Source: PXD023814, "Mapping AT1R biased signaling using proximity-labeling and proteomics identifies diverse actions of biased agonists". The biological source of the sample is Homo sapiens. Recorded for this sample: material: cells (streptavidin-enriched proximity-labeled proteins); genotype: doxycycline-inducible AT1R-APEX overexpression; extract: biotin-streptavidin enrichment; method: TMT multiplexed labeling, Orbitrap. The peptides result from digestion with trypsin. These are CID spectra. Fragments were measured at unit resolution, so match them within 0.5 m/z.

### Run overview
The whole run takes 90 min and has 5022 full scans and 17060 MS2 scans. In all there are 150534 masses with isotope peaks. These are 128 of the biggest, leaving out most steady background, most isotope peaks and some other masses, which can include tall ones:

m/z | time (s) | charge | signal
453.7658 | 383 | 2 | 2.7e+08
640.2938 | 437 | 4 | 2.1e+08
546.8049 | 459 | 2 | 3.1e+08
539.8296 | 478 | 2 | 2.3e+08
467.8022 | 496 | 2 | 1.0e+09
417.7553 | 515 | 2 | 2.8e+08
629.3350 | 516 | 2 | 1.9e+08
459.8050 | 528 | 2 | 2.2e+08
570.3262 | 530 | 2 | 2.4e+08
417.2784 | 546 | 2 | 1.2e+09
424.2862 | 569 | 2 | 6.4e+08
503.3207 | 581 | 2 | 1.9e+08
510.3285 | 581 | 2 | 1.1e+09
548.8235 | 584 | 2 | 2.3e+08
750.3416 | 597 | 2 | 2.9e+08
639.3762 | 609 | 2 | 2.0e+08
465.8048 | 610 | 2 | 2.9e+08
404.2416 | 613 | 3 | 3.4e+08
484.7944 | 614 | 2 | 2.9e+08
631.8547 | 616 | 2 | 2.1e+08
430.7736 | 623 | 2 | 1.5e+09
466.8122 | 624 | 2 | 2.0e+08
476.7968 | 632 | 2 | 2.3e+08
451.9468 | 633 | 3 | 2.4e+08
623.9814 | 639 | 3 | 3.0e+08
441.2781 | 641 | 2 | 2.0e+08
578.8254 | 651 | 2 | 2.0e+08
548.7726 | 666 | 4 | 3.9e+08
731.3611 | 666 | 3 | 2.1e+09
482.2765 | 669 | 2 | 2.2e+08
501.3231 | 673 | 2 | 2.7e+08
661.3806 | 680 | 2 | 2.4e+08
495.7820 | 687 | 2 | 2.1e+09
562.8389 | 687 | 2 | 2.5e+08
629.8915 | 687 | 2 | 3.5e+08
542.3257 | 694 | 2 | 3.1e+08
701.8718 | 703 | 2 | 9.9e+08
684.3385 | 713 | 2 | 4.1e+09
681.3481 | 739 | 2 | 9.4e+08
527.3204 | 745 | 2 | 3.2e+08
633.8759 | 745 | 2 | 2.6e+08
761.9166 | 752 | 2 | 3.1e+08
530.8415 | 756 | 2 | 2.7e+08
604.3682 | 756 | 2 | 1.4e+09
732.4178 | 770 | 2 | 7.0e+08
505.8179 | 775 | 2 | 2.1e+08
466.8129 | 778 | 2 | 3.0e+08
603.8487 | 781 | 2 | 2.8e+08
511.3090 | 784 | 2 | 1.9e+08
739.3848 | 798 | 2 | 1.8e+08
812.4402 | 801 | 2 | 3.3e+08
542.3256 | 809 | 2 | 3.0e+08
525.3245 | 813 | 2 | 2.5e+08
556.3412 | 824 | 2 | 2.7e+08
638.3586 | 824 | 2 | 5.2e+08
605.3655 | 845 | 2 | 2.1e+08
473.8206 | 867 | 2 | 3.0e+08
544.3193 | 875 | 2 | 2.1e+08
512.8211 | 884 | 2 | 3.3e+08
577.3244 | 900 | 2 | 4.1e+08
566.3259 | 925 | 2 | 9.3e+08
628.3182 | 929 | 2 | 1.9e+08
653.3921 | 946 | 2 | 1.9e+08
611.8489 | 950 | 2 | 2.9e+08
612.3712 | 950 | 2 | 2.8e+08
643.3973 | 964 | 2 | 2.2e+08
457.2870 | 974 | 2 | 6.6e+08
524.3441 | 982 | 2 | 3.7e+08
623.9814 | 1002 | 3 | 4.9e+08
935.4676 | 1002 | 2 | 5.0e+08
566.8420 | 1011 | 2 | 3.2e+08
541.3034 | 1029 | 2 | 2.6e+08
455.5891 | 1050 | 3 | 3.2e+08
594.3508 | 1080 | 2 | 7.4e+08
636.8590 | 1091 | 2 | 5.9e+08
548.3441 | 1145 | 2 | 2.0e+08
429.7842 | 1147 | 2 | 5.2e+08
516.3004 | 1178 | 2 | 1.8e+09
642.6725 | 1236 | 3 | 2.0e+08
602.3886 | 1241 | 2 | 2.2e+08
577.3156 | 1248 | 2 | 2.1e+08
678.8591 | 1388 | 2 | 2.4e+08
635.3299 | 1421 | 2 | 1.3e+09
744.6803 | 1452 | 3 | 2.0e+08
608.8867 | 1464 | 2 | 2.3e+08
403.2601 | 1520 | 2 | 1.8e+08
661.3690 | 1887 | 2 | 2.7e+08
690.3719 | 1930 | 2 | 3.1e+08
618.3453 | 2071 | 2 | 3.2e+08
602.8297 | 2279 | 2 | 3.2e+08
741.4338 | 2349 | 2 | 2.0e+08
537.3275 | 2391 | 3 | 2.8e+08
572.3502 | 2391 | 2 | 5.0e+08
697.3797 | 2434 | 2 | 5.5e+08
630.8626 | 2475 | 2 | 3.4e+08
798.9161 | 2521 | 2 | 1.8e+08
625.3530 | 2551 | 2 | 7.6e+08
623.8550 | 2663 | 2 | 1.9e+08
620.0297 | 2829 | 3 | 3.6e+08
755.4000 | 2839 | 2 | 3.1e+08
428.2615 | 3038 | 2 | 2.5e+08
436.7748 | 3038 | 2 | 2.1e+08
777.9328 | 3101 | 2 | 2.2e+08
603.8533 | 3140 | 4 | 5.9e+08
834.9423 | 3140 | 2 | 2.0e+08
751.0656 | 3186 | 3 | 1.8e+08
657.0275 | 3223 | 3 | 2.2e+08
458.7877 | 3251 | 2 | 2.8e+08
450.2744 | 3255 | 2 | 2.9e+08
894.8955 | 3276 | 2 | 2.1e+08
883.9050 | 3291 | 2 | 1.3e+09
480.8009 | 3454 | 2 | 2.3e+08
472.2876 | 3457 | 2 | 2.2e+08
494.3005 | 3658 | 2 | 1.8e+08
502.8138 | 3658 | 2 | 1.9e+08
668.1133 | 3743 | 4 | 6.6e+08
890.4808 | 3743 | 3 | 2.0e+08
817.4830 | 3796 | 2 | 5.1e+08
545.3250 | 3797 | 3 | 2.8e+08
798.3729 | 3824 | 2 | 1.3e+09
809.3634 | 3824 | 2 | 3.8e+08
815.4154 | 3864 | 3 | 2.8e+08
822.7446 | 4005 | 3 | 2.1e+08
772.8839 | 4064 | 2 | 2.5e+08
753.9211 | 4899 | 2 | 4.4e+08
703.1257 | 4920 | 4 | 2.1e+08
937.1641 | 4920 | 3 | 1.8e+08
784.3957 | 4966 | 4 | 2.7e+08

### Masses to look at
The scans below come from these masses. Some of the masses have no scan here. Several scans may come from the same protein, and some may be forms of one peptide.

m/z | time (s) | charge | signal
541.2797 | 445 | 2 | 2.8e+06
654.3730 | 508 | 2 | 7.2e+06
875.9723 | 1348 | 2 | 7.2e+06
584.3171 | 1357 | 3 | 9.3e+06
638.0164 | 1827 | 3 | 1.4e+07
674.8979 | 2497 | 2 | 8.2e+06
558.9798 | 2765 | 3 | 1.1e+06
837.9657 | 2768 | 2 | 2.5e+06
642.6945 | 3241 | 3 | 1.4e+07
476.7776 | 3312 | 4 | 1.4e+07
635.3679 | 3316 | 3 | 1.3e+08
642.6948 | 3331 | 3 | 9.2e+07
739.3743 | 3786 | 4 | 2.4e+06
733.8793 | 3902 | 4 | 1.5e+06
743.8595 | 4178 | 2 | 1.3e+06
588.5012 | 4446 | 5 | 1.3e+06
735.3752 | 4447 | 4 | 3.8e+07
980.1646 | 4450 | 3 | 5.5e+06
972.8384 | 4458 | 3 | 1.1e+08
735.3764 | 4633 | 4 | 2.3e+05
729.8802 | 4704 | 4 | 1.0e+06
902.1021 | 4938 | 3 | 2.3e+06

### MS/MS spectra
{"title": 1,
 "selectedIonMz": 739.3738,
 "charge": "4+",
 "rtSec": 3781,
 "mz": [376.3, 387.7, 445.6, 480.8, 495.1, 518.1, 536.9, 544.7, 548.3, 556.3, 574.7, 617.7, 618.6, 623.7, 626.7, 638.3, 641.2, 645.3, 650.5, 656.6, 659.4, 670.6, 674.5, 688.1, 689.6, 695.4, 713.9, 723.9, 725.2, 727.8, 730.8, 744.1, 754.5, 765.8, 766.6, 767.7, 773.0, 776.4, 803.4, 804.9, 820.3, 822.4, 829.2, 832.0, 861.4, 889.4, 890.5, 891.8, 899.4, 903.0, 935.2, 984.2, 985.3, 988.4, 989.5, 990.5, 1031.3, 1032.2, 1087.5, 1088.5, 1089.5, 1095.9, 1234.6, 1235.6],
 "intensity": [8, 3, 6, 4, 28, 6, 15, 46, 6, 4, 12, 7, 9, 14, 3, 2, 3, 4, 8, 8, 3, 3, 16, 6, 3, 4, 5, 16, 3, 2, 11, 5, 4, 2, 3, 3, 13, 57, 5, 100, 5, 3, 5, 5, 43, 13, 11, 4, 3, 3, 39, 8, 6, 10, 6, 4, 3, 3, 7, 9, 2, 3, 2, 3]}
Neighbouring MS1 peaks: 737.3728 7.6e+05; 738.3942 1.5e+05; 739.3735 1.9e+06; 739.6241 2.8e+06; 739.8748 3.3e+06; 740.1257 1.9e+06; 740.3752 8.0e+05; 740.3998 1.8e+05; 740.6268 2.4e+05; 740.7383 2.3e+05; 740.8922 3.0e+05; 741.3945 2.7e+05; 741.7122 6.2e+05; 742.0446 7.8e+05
Identified fragments:
376.3 → y1
536.9 → y13 3+
548.3 → y3
556.3 → b3-H2O
623.7 → y15 3+
645.3 → b4
656.6 → y16 3+
674.5 → b10 2+
695.4 → y4
776.4 → y12 2+
861.4 → y14 2+ or b14-H2O 2+
889.4 → b6
984.2 → y16 2+
988.4 → b7
1087.5 → b8
1234.6 → b9
Interpretation: [TMT6plex]-C[Carbamidomethyl]LAAEDVVFIGPDTHAIQAM[Oxidation]GDK[TMT6plex] + a sodium ion in place of a proton (+21.982 Da) (site open), 90%
From: Propionyl-CoA carboxylase alpha chain, mitochondrial (PCCA, P05165)

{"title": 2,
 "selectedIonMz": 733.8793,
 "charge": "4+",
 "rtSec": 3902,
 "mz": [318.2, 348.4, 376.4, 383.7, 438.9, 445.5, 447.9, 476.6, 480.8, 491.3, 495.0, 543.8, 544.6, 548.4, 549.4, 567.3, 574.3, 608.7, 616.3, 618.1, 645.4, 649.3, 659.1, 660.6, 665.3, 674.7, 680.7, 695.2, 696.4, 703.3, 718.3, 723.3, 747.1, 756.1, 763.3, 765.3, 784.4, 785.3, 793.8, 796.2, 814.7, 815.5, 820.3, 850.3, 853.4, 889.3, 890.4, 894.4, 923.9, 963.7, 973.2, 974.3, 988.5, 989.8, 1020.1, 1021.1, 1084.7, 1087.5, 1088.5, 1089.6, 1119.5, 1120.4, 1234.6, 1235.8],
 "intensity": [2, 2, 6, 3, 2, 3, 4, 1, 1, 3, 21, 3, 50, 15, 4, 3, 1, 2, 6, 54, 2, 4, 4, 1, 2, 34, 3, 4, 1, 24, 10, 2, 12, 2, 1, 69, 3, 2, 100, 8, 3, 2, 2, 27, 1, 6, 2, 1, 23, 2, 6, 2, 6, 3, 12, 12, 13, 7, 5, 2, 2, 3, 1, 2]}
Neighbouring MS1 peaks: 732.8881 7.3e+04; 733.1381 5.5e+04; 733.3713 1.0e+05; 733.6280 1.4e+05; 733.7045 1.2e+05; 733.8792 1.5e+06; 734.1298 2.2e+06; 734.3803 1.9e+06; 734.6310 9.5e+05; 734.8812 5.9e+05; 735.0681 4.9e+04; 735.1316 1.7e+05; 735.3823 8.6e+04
Relative to scan 1, the neutral mass is about 21.98 Da lighter. Shared peaks include scan 1's b6, b7, b8, b10 2+, y3 and y4. Moved by the same mass, divided by the ion's charge: scan 1's y12 2+ to 765.3, y16 2+ to 973.2.
Identified fragments:
348.4 → y4 2+
383.7 → y5 2+
447.9 → y6 2+
491.3 → y2
495.0 → b7 2+
544.6 → b8 2+
548.4 → y3
549.4 → y3 isotope
618.1 → b9 2+
674.7 → b10 2+
695.2 → y4
696.4 → y4 isotope
703.3 → b11 2+
765.3 → y12 2+
793.8 → y13 2+
850.3 → y14 2+ or b14-H2O 2+
889.3 → b6
890.4 → b6 isotope
923.9 → y15 2+
973.2 → y16 2+
988.5 → b7
1020.1 → b17 2+
1087.5 → b8
1088.5 → b8 isotope
Interpretation: [TMT6plex]-C[Carbamidomethyl]LAAEDVVFIGPDTHAIQAM[Oxidation]GDK[TMT6plex], 99%
From: Propionyl-CoA carboxylase alpha chain, mitochondrial (PCCA, P05165)

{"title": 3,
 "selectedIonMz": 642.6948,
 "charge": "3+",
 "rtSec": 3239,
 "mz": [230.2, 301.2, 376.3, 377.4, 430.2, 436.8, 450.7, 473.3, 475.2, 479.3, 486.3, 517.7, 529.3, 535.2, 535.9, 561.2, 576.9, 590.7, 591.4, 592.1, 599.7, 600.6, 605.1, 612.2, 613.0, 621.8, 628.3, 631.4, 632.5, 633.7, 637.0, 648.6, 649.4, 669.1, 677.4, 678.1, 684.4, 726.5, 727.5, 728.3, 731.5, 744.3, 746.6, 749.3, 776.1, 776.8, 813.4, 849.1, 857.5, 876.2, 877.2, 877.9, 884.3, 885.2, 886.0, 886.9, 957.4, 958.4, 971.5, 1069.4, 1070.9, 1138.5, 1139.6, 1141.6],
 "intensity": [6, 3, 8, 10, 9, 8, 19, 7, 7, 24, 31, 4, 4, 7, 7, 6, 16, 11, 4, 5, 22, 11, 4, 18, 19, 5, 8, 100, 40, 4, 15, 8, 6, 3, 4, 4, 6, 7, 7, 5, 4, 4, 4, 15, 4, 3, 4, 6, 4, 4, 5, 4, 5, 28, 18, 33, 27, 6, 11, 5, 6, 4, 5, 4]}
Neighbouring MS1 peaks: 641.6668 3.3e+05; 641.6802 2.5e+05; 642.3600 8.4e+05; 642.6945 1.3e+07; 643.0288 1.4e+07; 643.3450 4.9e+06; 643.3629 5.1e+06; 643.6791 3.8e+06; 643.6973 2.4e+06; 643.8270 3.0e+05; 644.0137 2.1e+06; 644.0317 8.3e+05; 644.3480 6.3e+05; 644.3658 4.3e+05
Identified fragments:
301.2 → b1
376.3 → y1
430.2 → b2
475.2 → y2
486.3 → y7 2+
529.3 → b3
535.2 → y8 2+
592.1 → y9 2+
631.4 → y4
632.5 → y4 isotope
637.0 → precursor-H2O 3+
744.3 → b5
749.3 → y12 2+
776.1 → b13 2+
813.4 → y13 2+
857.5 → b6
Interpretation: [TMT6plex]-AEVNTIPGFDGVVK[TMT6plex] + a sodium ion in place of a proton (+21.982 Da) (site open), 90%
From: Propionyl-CoA carboxylase alpha chain, mitochondrial (PCCA, P05165)

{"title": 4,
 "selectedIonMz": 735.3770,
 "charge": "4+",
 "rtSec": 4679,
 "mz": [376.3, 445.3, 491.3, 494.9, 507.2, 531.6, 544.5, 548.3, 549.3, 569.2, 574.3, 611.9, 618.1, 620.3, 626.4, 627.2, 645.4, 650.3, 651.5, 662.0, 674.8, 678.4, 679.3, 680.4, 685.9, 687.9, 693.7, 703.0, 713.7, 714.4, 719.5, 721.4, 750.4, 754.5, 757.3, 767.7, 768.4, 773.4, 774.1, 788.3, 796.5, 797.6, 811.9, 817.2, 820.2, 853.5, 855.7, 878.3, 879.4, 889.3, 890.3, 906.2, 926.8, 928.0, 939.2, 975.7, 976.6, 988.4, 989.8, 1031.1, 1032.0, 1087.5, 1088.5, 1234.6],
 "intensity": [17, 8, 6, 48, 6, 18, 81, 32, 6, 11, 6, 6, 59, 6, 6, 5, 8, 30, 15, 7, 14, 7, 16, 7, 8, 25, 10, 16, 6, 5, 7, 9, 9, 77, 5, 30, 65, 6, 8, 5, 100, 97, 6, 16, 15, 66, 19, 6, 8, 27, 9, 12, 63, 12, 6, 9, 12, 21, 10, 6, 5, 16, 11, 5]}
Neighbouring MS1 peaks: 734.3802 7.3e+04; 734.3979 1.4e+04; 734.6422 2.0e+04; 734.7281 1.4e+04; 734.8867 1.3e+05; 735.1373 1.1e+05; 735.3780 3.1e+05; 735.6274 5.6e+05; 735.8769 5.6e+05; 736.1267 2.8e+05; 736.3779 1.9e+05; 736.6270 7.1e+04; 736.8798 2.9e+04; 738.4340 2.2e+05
Compared with scan 1, the neutral mass is about 15.99 Da lighter. The peaks in common include scan 1's b4, b6, b7, b8, b9, y1 and y3. Moved by the same mass, divided by the ion's charge: that scan's y4 to 679.3, y15 3+ to 618.1.
Identified fragments:
376.3 → y1
491.3 → y2
494.9 → b7 2+
531.6 → y13 3+ or y8 2+
544.5 → b8 2+
548.3 → y3
549.3 → y3 isotope
569.2 → y14 3+
574.3 → b3
618.1 → y15 3+
645.4 → b4
679.3 → y4
680.4 → y4 isotope
703.0 → b11 2+
719.5 → y11 2+
750.4 → y5
767.7 → y12 2+
796.5 → y13 2+
820.2 → b13 2+
878.3 → y6
889.3 → b6
890.3 → b6 isotope
926.8 → y15 2+
939.2 → b15 2+
988.4 → b7
1031.1 → b17 2+
1087.5 → b8
1088.5 → b8 isotope
1234.6 → b9
Interpretation: [TMT6plex]-C[Carbamidomethyl]LAAEDVVFIGPDTHAIQAMGDK[TMT6plex] and a sodium ion in place of a proton (+21.982 Da), position not fixed by the fragments, 90%
From: Propionyl-CoA carboxylase alpha chain, mitochondrial (PCCA, P05165)

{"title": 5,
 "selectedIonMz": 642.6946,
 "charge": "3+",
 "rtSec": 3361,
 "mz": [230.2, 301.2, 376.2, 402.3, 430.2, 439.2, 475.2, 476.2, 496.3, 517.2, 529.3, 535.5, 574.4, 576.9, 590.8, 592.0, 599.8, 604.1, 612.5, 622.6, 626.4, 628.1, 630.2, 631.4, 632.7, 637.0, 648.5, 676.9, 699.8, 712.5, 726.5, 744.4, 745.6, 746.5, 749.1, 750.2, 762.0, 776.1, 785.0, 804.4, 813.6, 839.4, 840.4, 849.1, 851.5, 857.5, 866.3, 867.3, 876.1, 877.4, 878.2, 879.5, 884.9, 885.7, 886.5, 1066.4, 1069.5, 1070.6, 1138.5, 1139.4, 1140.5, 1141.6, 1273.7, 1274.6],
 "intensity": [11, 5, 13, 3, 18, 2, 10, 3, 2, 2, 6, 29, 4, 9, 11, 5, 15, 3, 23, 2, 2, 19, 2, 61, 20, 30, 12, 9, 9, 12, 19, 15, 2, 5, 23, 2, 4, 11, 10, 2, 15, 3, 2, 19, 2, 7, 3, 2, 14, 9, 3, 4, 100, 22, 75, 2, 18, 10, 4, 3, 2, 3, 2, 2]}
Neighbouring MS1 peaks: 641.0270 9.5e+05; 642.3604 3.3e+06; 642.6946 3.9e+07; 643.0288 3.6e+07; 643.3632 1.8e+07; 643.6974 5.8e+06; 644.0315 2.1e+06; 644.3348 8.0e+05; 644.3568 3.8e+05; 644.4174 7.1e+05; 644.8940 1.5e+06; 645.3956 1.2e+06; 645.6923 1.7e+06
Identified fragments: none made
Interpretation: unidentified

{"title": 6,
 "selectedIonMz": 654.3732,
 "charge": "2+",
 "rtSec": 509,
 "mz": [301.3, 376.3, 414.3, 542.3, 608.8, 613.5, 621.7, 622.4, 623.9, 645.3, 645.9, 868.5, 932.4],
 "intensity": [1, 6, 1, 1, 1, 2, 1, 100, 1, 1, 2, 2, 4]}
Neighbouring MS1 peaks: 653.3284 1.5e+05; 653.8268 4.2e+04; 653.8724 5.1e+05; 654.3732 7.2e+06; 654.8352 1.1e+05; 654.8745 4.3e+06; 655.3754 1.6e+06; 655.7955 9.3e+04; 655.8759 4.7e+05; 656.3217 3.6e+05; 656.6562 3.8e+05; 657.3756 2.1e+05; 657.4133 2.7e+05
Identified fragments:
376.3 → y1
414.3 → b2
613.5 → b4
932.4 → b7
Interpretation: [TMT6plex]-AIQAM[Oxidation]GDK[TMT6plex], 90%
From: Propionyl-CoA carboxylase alpha chain, mitochondrial (PCCA, P05165)

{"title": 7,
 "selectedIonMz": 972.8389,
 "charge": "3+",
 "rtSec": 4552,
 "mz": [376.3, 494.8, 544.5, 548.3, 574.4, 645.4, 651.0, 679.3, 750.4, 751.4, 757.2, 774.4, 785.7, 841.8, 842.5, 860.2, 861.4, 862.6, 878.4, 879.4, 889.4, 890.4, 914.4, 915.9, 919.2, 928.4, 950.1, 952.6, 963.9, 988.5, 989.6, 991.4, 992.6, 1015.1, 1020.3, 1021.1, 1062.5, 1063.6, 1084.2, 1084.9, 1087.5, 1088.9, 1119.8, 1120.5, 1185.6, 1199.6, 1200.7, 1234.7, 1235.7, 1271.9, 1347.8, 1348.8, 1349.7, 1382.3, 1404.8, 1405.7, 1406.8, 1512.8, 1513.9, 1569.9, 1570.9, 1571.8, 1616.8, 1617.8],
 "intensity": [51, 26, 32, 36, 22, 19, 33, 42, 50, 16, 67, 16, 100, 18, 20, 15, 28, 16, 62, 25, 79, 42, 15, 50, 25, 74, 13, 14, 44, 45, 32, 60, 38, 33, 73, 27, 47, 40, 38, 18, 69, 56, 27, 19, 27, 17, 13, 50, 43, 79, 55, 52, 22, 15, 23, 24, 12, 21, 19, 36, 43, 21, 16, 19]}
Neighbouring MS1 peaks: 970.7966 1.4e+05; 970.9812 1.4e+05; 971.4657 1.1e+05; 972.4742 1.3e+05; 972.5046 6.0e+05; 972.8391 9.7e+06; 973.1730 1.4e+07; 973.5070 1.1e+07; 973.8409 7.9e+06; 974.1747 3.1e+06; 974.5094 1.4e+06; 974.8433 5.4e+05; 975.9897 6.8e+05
Against scan 2, the neutral mass is about 15.99 Da lighter. Shared peaks include scan 2's b6, b7, b7 2+, b8, b17 2+ and y3. Moved by the same mass, divided by the ion's charge: scan 2's y4 to 679.3, y12 2+ to 757.2, y13 2+ to 785.7, y15 2+ to 915.9.
Identified fragments:
376.3 → y1
494.8 → b7 2+
548.3 → y3
574.4 → b3
645.4 → b4
651.0 → y10 2+
679.3 → y4
750.4 → y5
757.2 → y12 2+
774.4 → b5
785.7 → y13 2+
841.8 → y14 2+
861.4 → y6-NH3 or a6
878.4 → y6
879.4 → y6 isotope
889.4 → b6
890.4 → b6 isotope
915.9 → y15 2+
919.2 → b15-H2O 2+
928.4 → b15 2+
963.9 → b16 2+
988.5 → b7
989.6 → b7 isotope
991.4 → y7
992.6 → y7 isotope
1020.3 → b17 2+
1062.5 → y8
1063.6 → y8 isotope
1084.2 → b18 2+
1087.5 → b8
1119.8 → b19 2+
1185.6 → b20 2+
1199.6 → y9
1200.7 → y9 isotope
1234.7 → b9
1235.7 → b9 isotope
1347.8 → b10
1348.8 → b10 isotope
1404.8 → b11
1405.7 → b11 isotope
1512.8 → y12
1513.9 → y12 isotope
1616.8 → b13
1617.8 → b13 isotope
Interpretation: [TMT6plex]-C[Carbamidomethyl]LAAEDVVFIGPDTHAIQAMGDK[TMT6plex], 99%
From: Propionyl-CoA carboxylase alpha chain, mitochondrial (PCCA, P05165)

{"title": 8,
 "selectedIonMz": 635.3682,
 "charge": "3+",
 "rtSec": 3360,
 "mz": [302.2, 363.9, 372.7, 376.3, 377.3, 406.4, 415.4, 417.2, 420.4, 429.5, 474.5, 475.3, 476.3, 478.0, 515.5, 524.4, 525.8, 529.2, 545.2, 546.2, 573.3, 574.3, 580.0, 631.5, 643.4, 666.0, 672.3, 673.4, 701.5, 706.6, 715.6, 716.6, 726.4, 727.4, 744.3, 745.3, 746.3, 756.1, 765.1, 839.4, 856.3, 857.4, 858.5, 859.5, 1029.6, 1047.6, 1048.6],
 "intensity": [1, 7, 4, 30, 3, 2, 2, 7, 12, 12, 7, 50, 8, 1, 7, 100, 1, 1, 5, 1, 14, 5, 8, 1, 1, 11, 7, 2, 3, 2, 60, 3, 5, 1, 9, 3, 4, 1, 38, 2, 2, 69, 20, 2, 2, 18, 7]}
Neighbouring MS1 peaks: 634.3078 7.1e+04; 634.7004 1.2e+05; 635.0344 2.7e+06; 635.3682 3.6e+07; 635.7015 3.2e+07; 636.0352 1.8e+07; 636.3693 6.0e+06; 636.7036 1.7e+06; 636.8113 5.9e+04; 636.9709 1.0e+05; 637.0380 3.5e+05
Against scan 3, this peptide measures about 21.98 Da lighter. Recurring here: that scan's b3, b5, b6, y1 and y2. Shifted by that mass, divided by the ion's charge: that scan's b13 2+ to 765.1, y8 2+ to 524.4.
Identified fragments:
376.3 → y1
377.3 → y1 isotope
429.5 → b6 2+
475.3 → y2
476.3 → y2 isotope
524.4 → y8 2+
529.2 → b3
580.0 → b9 2+
666.0 → b11 2+
715.6 → b12 2+
726.4 → b5-H2O
727.4 → b5-H2O isotope
744.3 → b5
745.3 → b5 isotope
746.3 → y5
765.1 → b13 2+
857.4 → b6
858.5 → b6 isotope
1047.6 → y8
1048.6 → y8 isotope
Interpretation: [TMT6plex]-AEVNTIPGFDGVVK[TMT6plex], 99%
From: Propionyl-CoA carboxylase alpha chain, mitochondrial (PCCA, P05165)

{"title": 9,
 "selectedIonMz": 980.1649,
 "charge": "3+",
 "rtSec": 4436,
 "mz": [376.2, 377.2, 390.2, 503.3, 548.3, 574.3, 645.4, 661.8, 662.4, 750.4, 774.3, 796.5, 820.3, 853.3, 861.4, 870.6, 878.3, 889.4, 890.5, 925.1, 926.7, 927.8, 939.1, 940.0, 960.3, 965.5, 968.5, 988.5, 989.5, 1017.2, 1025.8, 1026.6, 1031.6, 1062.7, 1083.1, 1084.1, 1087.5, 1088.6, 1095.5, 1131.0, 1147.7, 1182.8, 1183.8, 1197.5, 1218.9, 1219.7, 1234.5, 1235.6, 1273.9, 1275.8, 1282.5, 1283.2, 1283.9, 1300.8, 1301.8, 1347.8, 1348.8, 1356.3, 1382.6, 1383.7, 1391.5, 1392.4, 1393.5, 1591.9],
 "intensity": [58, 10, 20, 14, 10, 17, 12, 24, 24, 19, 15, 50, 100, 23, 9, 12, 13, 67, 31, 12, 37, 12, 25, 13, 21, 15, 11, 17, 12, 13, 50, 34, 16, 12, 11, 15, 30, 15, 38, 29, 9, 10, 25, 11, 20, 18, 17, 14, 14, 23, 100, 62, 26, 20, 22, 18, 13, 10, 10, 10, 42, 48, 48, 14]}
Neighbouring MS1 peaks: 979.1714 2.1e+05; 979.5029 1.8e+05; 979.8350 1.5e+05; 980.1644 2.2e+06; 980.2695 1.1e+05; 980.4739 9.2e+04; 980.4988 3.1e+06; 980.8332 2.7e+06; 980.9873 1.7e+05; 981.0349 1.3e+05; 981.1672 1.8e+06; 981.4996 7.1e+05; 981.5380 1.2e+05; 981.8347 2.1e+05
Same neutral mass as scan 4, at another charge, but 4 min earlier. Recurring here: that scan's b13 2+, b15 2+, y1, y3, y5, y6, y13 2+ and y15 2+.
Identified fragments:
376.2 → y1
377.2 → y1 isotope
390.2 → b1
503.3 → b2
548.3 → y3
574.3 → b3
645.4 → b4
662.4 → y4-NH3
750.4 → y5
774.3 → b5
796.5 → y13 2+
820.3 → b13 2+
853.3 → y14 2+
870.6 → b14 2+
878.3 → y6
889.4 → b6
890.5 → b6 isotope
926.7 → y15 2+
939.1 → b15 2+
965.5 → b16-H2O 2+
988.5 → b7
989.5 → b7 isotope
1025.8 → y17 2+
1062.7 → y8
1083.1 → y18 2+
1087.5 → b8
1088.6 → b8 isotope
1095.5 → b18 2+
1131.0 → b19 2+
1147.7 → y19 2+
1218.9 → y21 2+
1234.5 → b9
1235.6 → b9 isotope
1282.5 → b22 2+
1300.8 → y10
1347.8 → b10
1348.8 → b10 isotope
1591.9 → y13
Interpretation: [TMT6plex]-C[Carbamidomethyl]LAAEDVVFIGPDTHAIQAMGDK[TMT6plex], carrying a sodium ion in place of a proton (+21.982 Da) at an undetermined site, 90%
From: Propionyl-CoA carboxylase alpha chain, mitochondrial (PCCA, P05165)

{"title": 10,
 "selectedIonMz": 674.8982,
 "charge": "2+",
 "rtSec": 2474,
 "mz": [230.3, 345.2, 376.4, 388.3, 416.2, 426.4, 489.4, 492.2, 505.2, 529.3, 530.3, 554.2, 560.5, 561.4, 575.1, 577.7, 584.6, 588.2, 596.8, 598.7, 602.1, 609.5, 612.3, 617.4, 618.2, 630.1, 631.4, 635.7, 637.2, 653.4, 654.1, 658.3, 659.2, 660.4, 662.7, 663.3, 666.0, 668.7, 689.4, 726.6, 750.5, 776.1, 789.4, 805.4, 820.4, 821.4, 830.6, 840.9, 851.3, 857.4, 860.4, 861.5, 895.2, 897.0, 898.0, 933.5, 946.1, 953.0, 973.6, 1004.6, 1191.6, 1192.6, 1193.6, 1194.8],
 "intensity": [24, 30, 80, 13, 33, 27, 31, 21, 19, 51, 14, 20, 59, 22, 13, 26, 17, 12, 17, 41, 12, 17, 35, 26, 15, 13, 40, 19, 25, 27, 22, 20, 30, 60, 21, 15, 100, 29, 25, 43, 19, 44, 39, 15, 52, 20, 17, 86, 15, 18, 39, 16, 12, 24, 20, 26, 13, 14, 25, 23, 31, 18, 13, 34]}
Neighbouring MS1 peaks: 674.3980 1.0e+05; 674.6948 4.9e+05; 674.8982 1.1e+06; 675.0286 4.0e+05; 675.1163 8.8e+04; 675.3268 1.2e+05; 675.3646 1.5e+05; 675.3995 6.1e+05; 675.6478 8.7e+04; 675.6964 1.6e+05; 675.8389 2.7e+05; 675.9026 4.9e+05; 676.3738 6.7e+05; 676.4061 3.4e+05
Identified fragments:
345.2 → b1 or y4 2+
376.4 → y1
388.3 → a2
416.2 → b2
489.4 → y2
529.3 → b3
530.3 → b3 isotope
560.5 → y3
561.4 → y3 isotope
660.4 → b4
666.0 → precursor-H2O 2+
689.4 → y4
789.4 → b5
820.4 → y5
821.4 → y5 isotope
860.4 → b6
861.5 → b6 isotope
933.5 → y6
973.6 → b7
1004.6 → y7
Interpretation: [TMT6plex]-DAIMEAIK[TMT6plex], 99%
From: Propionyl-CoA carboxylase alpha chain, mitochondrial (PCCA, P05165)

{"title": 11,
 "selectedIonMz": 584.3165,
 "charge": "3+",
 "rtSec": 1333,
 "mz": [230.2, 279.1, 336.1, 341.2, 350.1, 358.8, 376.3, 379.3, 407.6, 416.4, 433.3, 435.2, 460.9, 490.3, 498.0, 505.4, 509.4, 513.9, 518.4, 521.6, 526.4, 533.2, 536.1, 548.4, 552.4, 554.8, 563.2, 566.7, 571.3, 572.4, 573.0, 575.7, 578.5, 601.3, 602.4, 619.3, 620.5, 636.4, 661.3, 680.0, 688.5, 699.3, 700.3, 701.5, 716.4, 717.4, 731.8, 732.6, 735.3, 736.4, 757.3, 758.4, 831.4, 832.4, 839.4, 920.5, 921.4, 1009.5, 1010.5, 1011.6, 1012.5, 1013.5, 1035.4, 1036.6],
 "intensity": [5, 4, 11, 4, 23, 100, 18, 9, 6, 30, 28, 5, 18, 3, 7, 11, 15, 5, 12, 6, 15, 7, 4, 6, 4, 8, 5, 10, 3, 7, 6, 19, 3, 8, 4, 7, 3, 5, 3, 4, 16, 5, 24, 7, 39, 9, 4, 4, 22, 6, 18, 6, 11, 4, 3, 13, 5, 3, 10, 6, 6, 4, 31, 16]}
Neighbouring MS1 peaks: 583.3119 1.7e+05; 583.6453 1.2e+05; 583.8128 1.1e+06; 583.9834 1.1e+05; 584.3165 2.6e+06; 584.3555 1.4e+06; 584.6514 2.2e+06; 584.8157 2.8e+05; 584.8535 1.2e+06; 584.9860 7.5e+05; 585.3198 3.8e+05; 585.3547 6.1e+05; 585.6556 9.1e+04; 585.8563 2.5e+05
Identified fragments:
358.8 → y4 2+
376.3 → y1
379.3 → b6 2+
416.4 → y5 2+
460.9 → b7 2+
498.0 → y6 2+
505.4 → y2
509.4 → b8-H2O 2+
518.4 → b8 2+
526.4 → y7 2+
566.7 → b9 2+ or y8-H2O 2+
575.7 → y8 2+
688.5 → b11 2+
699.3 → y4-NH3
700.3 → b5
701.5 → b5 isotope
716.4 → y4
717.4 → y4 isotope
757.3 → b6
758.4 → b6 isotope
831.4 → y5
832.4 → y5 isotope
920.5 → b7
921.4 → b7 isotope
1035.4 → b8
1036.6 → b8 isotope
Interpretation: [TMT6plex]-NLGSVGYDPNEK[TMT6plex], 99%
From: Propionyl-CoA carboxylase alpha chain, mitochondrial (PCCA, P05165)

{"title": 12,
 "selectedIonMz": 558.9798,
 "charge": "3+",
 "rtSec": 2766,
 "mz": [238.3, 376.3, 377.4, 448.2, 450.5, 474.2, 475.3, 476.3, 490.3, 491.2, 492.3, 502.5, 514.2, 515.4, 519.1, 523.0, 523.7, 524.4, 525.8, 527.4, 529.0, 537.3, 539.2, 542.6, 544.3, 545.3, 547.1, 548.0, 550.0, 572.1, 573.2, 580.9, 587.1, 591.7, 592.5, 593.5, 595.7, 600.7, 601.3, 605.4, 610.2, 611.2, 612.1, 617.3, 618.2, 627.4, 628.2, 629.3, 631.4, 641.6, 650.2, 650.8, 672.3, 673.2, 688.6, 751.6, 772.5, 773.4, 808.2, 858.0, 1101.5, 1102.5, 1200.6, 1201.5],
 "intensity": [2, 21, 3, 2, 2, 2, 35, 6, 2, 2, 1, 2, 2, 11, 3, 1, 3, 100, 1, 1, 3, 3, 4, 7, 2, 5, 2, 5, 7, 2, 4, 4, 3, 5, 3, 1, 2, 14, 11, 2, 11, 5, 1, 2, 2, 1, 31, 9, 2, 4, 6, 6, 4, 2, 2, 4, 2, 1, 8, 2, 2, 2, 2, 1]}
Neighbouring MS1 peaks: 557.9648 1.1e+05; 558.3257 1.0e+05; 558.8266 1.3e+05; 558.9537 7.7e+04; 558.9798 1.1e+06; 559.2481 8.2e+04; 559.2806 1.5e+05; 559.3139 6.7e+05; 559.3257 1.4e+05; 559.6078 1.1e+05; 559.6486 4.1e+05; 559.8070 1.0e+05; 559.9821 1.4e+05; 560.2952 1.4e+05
Compared with scan 8, the neutral mass is about 229.17 Da lighter. The peaks in common include scan 8's y1, y2 and y8 2+. Shifted by that mass, divided by the ion's charge: scan 8's b6 to 628.2, b12 2+ to 600.7.
Identified fragments:
238.3 → y2 2+
376.3 → y1
377.4 → y1 isotope
475.3 → y2
476.3 → y2 isotope
515.4 → b5 or y8-H2O 2+
524.4 → y8 2+
580.9 → y9 2+
600.7 → b12 2+
610.2 → b6-H2O
628.2 → b6
629.3 → b6 isotope
688.6 → y11 2+
1101.5 → b11
1102.5 → b11 isotope
1200.6 → b12
1201.5 → b12 isotope
Interpretation: AEVNTIPGFDGVVK[TMT6plex], 99%
From: Propionyl-CoA carboxylase alpha chain, mitochondrial (PCCA, P05165)

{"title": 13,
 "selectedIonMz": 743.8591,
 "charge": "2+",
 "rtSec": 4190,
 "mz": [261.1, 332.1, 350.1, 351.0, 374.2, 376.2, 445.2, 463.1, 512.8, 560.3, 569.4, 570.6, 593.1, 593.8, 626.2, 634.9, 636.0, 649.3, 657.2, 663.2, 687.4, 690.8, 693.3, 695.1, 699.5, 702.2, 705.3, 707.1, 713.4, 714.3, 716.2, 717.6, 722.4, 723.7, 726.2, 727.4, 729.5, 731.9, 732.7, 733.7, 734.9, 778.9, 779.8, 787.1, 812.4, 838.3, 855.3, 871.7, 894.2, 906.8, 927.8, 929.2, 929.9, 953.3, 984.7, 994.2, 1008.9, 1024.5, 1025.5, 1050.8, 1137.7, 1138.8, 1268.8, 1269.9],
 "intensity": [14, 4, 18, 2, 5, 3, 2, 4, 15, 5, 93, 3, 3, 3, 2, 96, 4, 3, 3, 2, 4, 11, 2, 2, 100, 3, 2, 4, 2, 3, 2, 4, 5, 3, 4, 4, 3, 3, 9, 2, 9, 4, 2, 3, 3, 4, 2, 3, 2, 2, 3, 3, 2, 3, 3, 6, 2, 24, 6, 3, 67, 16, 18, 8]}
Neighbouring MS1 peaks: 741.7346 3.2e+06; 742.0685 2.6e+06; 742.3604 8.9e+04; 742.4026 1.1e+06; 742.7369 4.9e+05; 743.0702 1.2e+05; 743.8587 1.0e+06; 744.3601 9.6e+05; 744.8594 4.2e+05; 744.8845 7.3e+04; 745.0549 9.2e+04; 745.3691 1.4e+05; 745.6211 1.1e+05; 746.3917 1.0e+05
Identified fragments:
332.1 → y3-H2O
350.1 → y3
351.0 → y3 isotope
445.2 → y4-H2O
463.1 → y4
649.3 → y6
734.9 → precursor-H2O 2+
838.3 → b5
953.3 → b6
1024.5 → b7
1025.5 → b7 isotope
1137.7 → b8
1138.8 → b8 isotope
1268.8 → b9
1269.9 → b9 isotope
Interpretation: [TMT6plex]-SYLNMDAIMEA, 99%
From: Propionyl-CoA carboxylase alpha chain, mitochondrial (PCCA, P05165)

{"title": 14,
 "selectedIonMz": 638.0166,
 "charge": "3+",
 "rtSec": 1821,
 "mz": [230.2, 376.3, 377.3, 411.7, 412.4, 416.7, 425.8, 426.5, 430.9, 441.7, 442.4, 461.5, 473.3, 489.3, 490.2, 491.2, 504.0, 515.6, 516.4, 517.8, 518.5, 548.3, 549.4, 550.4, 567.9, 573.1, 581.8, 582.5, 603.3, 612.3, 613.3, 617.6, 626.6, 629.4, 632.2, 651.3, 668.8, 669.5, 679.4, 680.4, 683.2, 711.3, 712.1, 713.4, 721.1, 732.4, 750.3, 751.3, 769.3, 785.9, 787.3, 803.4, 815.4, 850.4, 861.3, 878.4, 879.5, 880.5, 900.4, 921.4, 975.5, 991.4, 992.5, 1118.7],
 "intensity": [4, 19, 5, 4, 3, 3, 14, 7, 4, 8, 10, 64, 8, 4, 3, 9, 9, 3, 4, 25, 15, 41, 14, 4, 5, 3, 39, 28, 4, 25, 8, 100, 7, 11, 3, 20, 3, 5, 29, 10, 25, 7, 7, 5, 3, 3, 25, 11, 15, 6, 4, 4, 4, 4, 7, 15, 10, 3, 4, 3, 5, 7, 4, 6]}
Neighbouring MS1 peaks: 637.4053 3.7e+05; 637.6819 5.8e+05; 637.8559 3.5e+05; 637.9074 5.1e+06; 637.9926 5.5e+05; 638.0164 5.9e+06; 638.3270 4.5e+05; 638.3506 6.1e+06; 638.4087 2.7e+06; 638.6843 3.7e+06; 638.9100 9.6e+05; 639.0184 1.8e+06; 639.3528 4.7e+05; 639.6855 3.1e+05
Relative to scan 7, the neutral mass is about 1004.47 Da lighter. Recurring here: that scan's y1, y3, y4, y5, y6, y7 and y10 2+. Moved by the same mass, divided by the ion's charge: scan 7's b13 to 612.3 (b4 here), b15 2+ to 425.8 (b6 2+ here), b16 2+ to 461.5 (b7 2+ here), b17 2+ to 517.8 (b8 2+ here), b18 2+ to 581.8 (b9 2+ here).
Identified fragments:
376.3 → y1
377.3 → y1 isotope
425.8 → b6 2+
461.5 → b7 2+
473.3 → y2-H2O
491.2 → y2
517.8 → b8 2+
548.3 → y3
549.4 → y3 isotope
581.8 → b9 2+
612.3 → b4
613.3 → b4 isotope
617.6 → b10 2+
651.3 → y10 2+
679.4 → y4
680.4 → y4 isotope
683.2 → b11 2+
711.3 → b12 2+
713.4 → b5
732.4 → y5-H2O
750.3 → y5
751.3 → y5 isotope
769.3 → b13 2+
850.4 → b6
861.3 → y6-NH3
878.4 → y6
879.5 → y6 isotope
921.4 → b7
991.4 → y7
992.5 → y7 isotope
Interpretation: [TMT6plex]-IGPDTHAIQAMGDK[TMT6plex], 99%
From: Propionyl-CoA carboxylase alpha chain, mitochondrial (PCCA, P05165)

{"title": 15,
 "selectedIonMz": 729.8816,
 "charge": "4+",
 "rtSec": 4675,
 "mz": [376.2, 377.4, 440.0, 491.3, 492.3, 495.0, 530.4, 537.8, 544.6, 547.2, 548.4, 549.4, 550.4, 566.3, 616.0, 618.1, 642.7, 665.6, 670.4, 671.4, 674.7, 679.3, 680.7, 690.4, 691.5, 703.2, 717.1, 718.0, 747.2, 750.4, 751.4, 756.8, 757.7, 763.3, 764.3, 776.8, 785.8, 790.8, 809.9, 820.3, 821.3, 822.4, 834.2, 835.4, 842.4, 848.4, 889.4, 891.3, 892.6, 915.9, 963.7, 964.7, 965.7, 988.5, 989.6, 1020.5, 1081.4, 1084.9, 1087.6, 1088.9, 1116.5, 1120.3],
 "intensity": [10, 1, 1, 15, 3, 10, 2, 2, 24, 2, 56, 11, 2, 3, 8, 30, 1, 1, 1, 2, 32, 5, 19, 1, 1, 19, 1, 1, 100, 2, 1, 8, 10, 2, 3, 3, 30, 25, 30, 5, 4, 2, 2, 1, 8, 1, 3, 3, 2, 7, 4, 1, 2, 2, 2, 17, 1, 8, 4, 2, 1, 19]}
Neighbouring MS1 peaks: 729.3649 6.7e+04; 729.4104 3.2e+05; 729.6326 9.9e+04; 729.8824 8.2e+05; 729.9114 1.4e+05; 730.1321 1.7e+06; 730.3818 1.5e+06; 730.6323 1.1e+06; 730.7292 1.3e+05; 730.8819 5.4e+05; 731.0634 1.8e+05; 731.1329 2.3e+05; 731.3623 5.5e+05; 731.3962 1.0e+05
The same neutral mass as scan 7, at another charge, but 2 min later. Shared peaks include that scan's b8, b16 2+, y1, y3, y4, y5, y12 2+ and y13 2+.
Identified fragments:
376.2 → y1
377.4 → y1 isotope
491.3 → y2
492.3 → y2 isotope
495.0 → b7 2+
530.4 → y3-H2O
548.4 → y3
549.4 → y3 isotope
618.1 → b9 2+
674.7 → b10 2+
679.3 → y4
703.2 → b11 2+
750.4 → y5
751.4 → y5 isotope
756.8 → y12 2+
785.8 → y13 2+
889.4 → b6
963.7 → b16 2+
988.5 → b7
989.6 → b7 isotope
1087.6 → b8
Interpretation: [TMT6plex]-C[Carbamidomethyl]LAAEDVVFIGPDTHAIQAMGDK[TMT6plex], 99%
From: Propionyl-CoA carboxylase alpha chain, mitochondrial (PCCA, P05165)

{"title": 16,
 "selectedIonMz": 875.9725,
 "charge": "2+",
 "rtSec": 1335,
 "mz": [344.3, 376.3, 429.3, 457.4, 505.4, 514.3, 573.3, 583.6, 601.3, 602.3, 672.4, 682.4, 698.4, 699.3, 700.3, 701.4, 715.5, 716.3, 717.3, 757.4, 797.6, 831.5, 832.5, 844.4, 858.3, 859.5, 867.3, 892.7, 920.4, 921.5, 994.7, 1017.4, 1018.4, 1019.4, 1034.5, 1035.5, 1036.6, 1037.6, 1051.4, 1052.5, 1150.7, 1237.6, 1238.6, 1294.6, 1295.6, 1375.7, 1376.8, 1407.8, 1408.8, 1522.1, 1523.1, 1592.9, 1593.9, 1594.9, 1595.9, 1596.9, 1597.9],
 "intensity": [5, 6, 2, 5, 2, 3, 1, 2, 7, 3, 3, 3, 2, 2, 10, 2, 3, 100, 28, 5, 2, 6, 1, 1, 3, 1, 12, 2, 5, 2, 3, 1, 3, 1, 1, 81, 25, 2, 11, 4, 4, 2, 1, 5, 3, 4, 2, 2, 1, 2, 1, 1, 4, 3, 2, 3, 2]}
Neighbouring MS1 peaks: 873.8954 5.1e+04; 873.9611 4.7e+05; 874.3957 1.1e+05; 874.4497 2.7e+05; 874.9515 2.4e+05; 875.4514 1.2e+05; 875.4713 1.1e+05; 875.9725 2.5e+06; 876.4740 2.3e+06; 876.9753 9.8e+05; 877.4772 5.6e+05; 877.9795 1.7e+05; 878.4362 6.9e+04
The same neutral mass as scan 11, in a different charge state and at about the same time. The peaks in common include scan 11's b5, b6, b7, b8, y1, y2, y4 and y5.
Identified fragments:
344.3 → b1
376.3 → y1
429.3 → a2
457.4 → b2
505.4 → y2
514.3 → b3
672.4 → a5
682.4 → b5-H2O
699.3 → y4-NH3
700.3 → b5
701.4 → b5 isotope
716.3 → y4
717.3 → y4 isotope
757.4 → b6
831.5 → y5
832.5 → y5 isotope
920.4 → b7
921.5 → b7 isotope
994.7 → y6
1018.4 → b8-NH3
1019.4 → b8-NH3 isotope
1035.5 → b8
1036.6 → b8 isotope
1051.4 → y7
1052.5 → y7 isotope
1150.7 → y8
1294.6 → y10
1295.6 → y10 isotope
1375.7 → b11
1376.8 → b11 isotope
1407.8 → y11
1408.8 → y11 isotope
Interpretation: [TMT6plex]-NLGSVGYDPNEK[TMT6plex], 99%
From: Propionyl-CoA carboxylase alpha chain, mitochondrial (PCCA, P05165)

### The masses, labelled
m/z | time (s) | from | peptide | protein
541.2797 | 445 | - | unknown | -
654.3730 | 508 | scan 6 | [TMT6plex]-AIQAM[Oxidation]GDK[TMT6plex] | PCCA
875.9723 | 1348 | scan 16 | [TMT6plex]-NLGSVGYDPNEK[TMT6plex] | PCCA
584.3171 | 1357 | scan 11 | [TMT6plex]-NLGSVGYDPNEK[TMT6plex] | PCCA
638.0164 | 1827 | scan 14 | [TMT6plex]-IGPDTHAIQAMGDK[TMT6plex] | PCCA
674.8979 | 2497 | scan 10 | [TMT6plex]-DAIMEAIK[TMT6plex] | PCCA
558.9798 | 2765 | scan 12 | AEVNTIPGFDGVVK[TMT6plex] | PCCA
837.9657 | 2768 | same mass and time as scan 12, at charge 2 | AEVNTIPGFDGVVK[TMT6plex] | PCCA
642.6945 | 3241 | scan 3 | [TMT6plex]-AEVNTIPGFDGVVK[TMT6plex] with a sodium ion in place of a proton (+21.982 Da) (unlocalised) | PCCA
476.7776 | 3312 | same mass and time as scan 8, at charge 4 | [TMT6plex]-AEVNTIPGFDGVVK[TMT6plex] | PCCA
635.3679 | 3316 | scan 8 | [TMT6plex]-AEVNTIPGFDGVVK[TMT6plex] | PCCA
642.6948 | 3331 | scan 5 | unknown | -
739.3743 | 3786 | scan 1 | [TMT6plex]-C[Carbamidomethyl]LAAEDVVFIGPDTHAIQAM[Oxidation]GDK[TMT6plex] + a sodium ion in place of a proton (+21.982 Da) (site open) | PCCA
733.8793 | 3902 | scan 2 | [TMT6plex]-C[Carbamidomethyl]LAAEDVVFIGPDTHAIQAM[Oxidation]GDK[TMT6plex] | PCCA
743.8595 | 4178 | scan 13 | [TMT6plex]-SYLNMDAIMEA | PCCA
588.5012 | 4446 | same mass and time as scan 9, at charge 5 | [TMT6plex]-C[Carbamidomethyl]LAAEDVVFIGPDTHAIQAMGDK[TMT6plex] and a sodium ion in place of a proton (+21.982 Da), position not fixed by the fragments | PCCA
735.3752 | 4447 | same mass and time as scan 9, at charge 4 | [TMT6plex]-C[Carbamidomethyl]LAAEDVVFIGPDTHAIQAMGDK[TMT6plex] with a sodium ion in place of a proton (+21.982 Da) (unlocalised) | PCCA
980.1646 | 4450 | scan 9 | [TMT6plex]-C[Carbamidomethyl]LAAEDVVFIGPDTHAIQAMGDK[TMT6plex] with a sodium ion in place of a proton (+21.982 Da); the site is not settled | PCCA
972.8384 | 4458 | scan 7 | [TMT6plex]-C[Carbamidomethyl]LAAEDVVFIGPDTHAIQAMGDK[TMT6plex] | PCCA
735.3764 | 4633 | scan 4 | [TMT6plex]-C[Carbamidomethyl]LAAEDVVFIGPDTHAIQAMGDK[TMT6plex] with a sodium ion in place of a proton (+21.982 Da); the site is not settled | PCCA
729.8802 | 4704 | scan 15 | [TMT6plex]-C[Carbamidomethyl]LAAEDVVFIGPDTHAIQAMGDK[TMT6plex] | PCCA
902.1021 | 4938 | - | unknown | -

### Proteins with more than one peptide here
- Scans 1, 2, 3, 4, 6, 7, 8, 9, 10, 11, 12, 13, 14, 15 and 16: 7 peptides of Propionyl-CoA carboxylase alpha chain, mitochondrial (PCCA, P05165). These scans cover residues 50-61, 120-132, 155-177 and 187-200 of its 728 residues.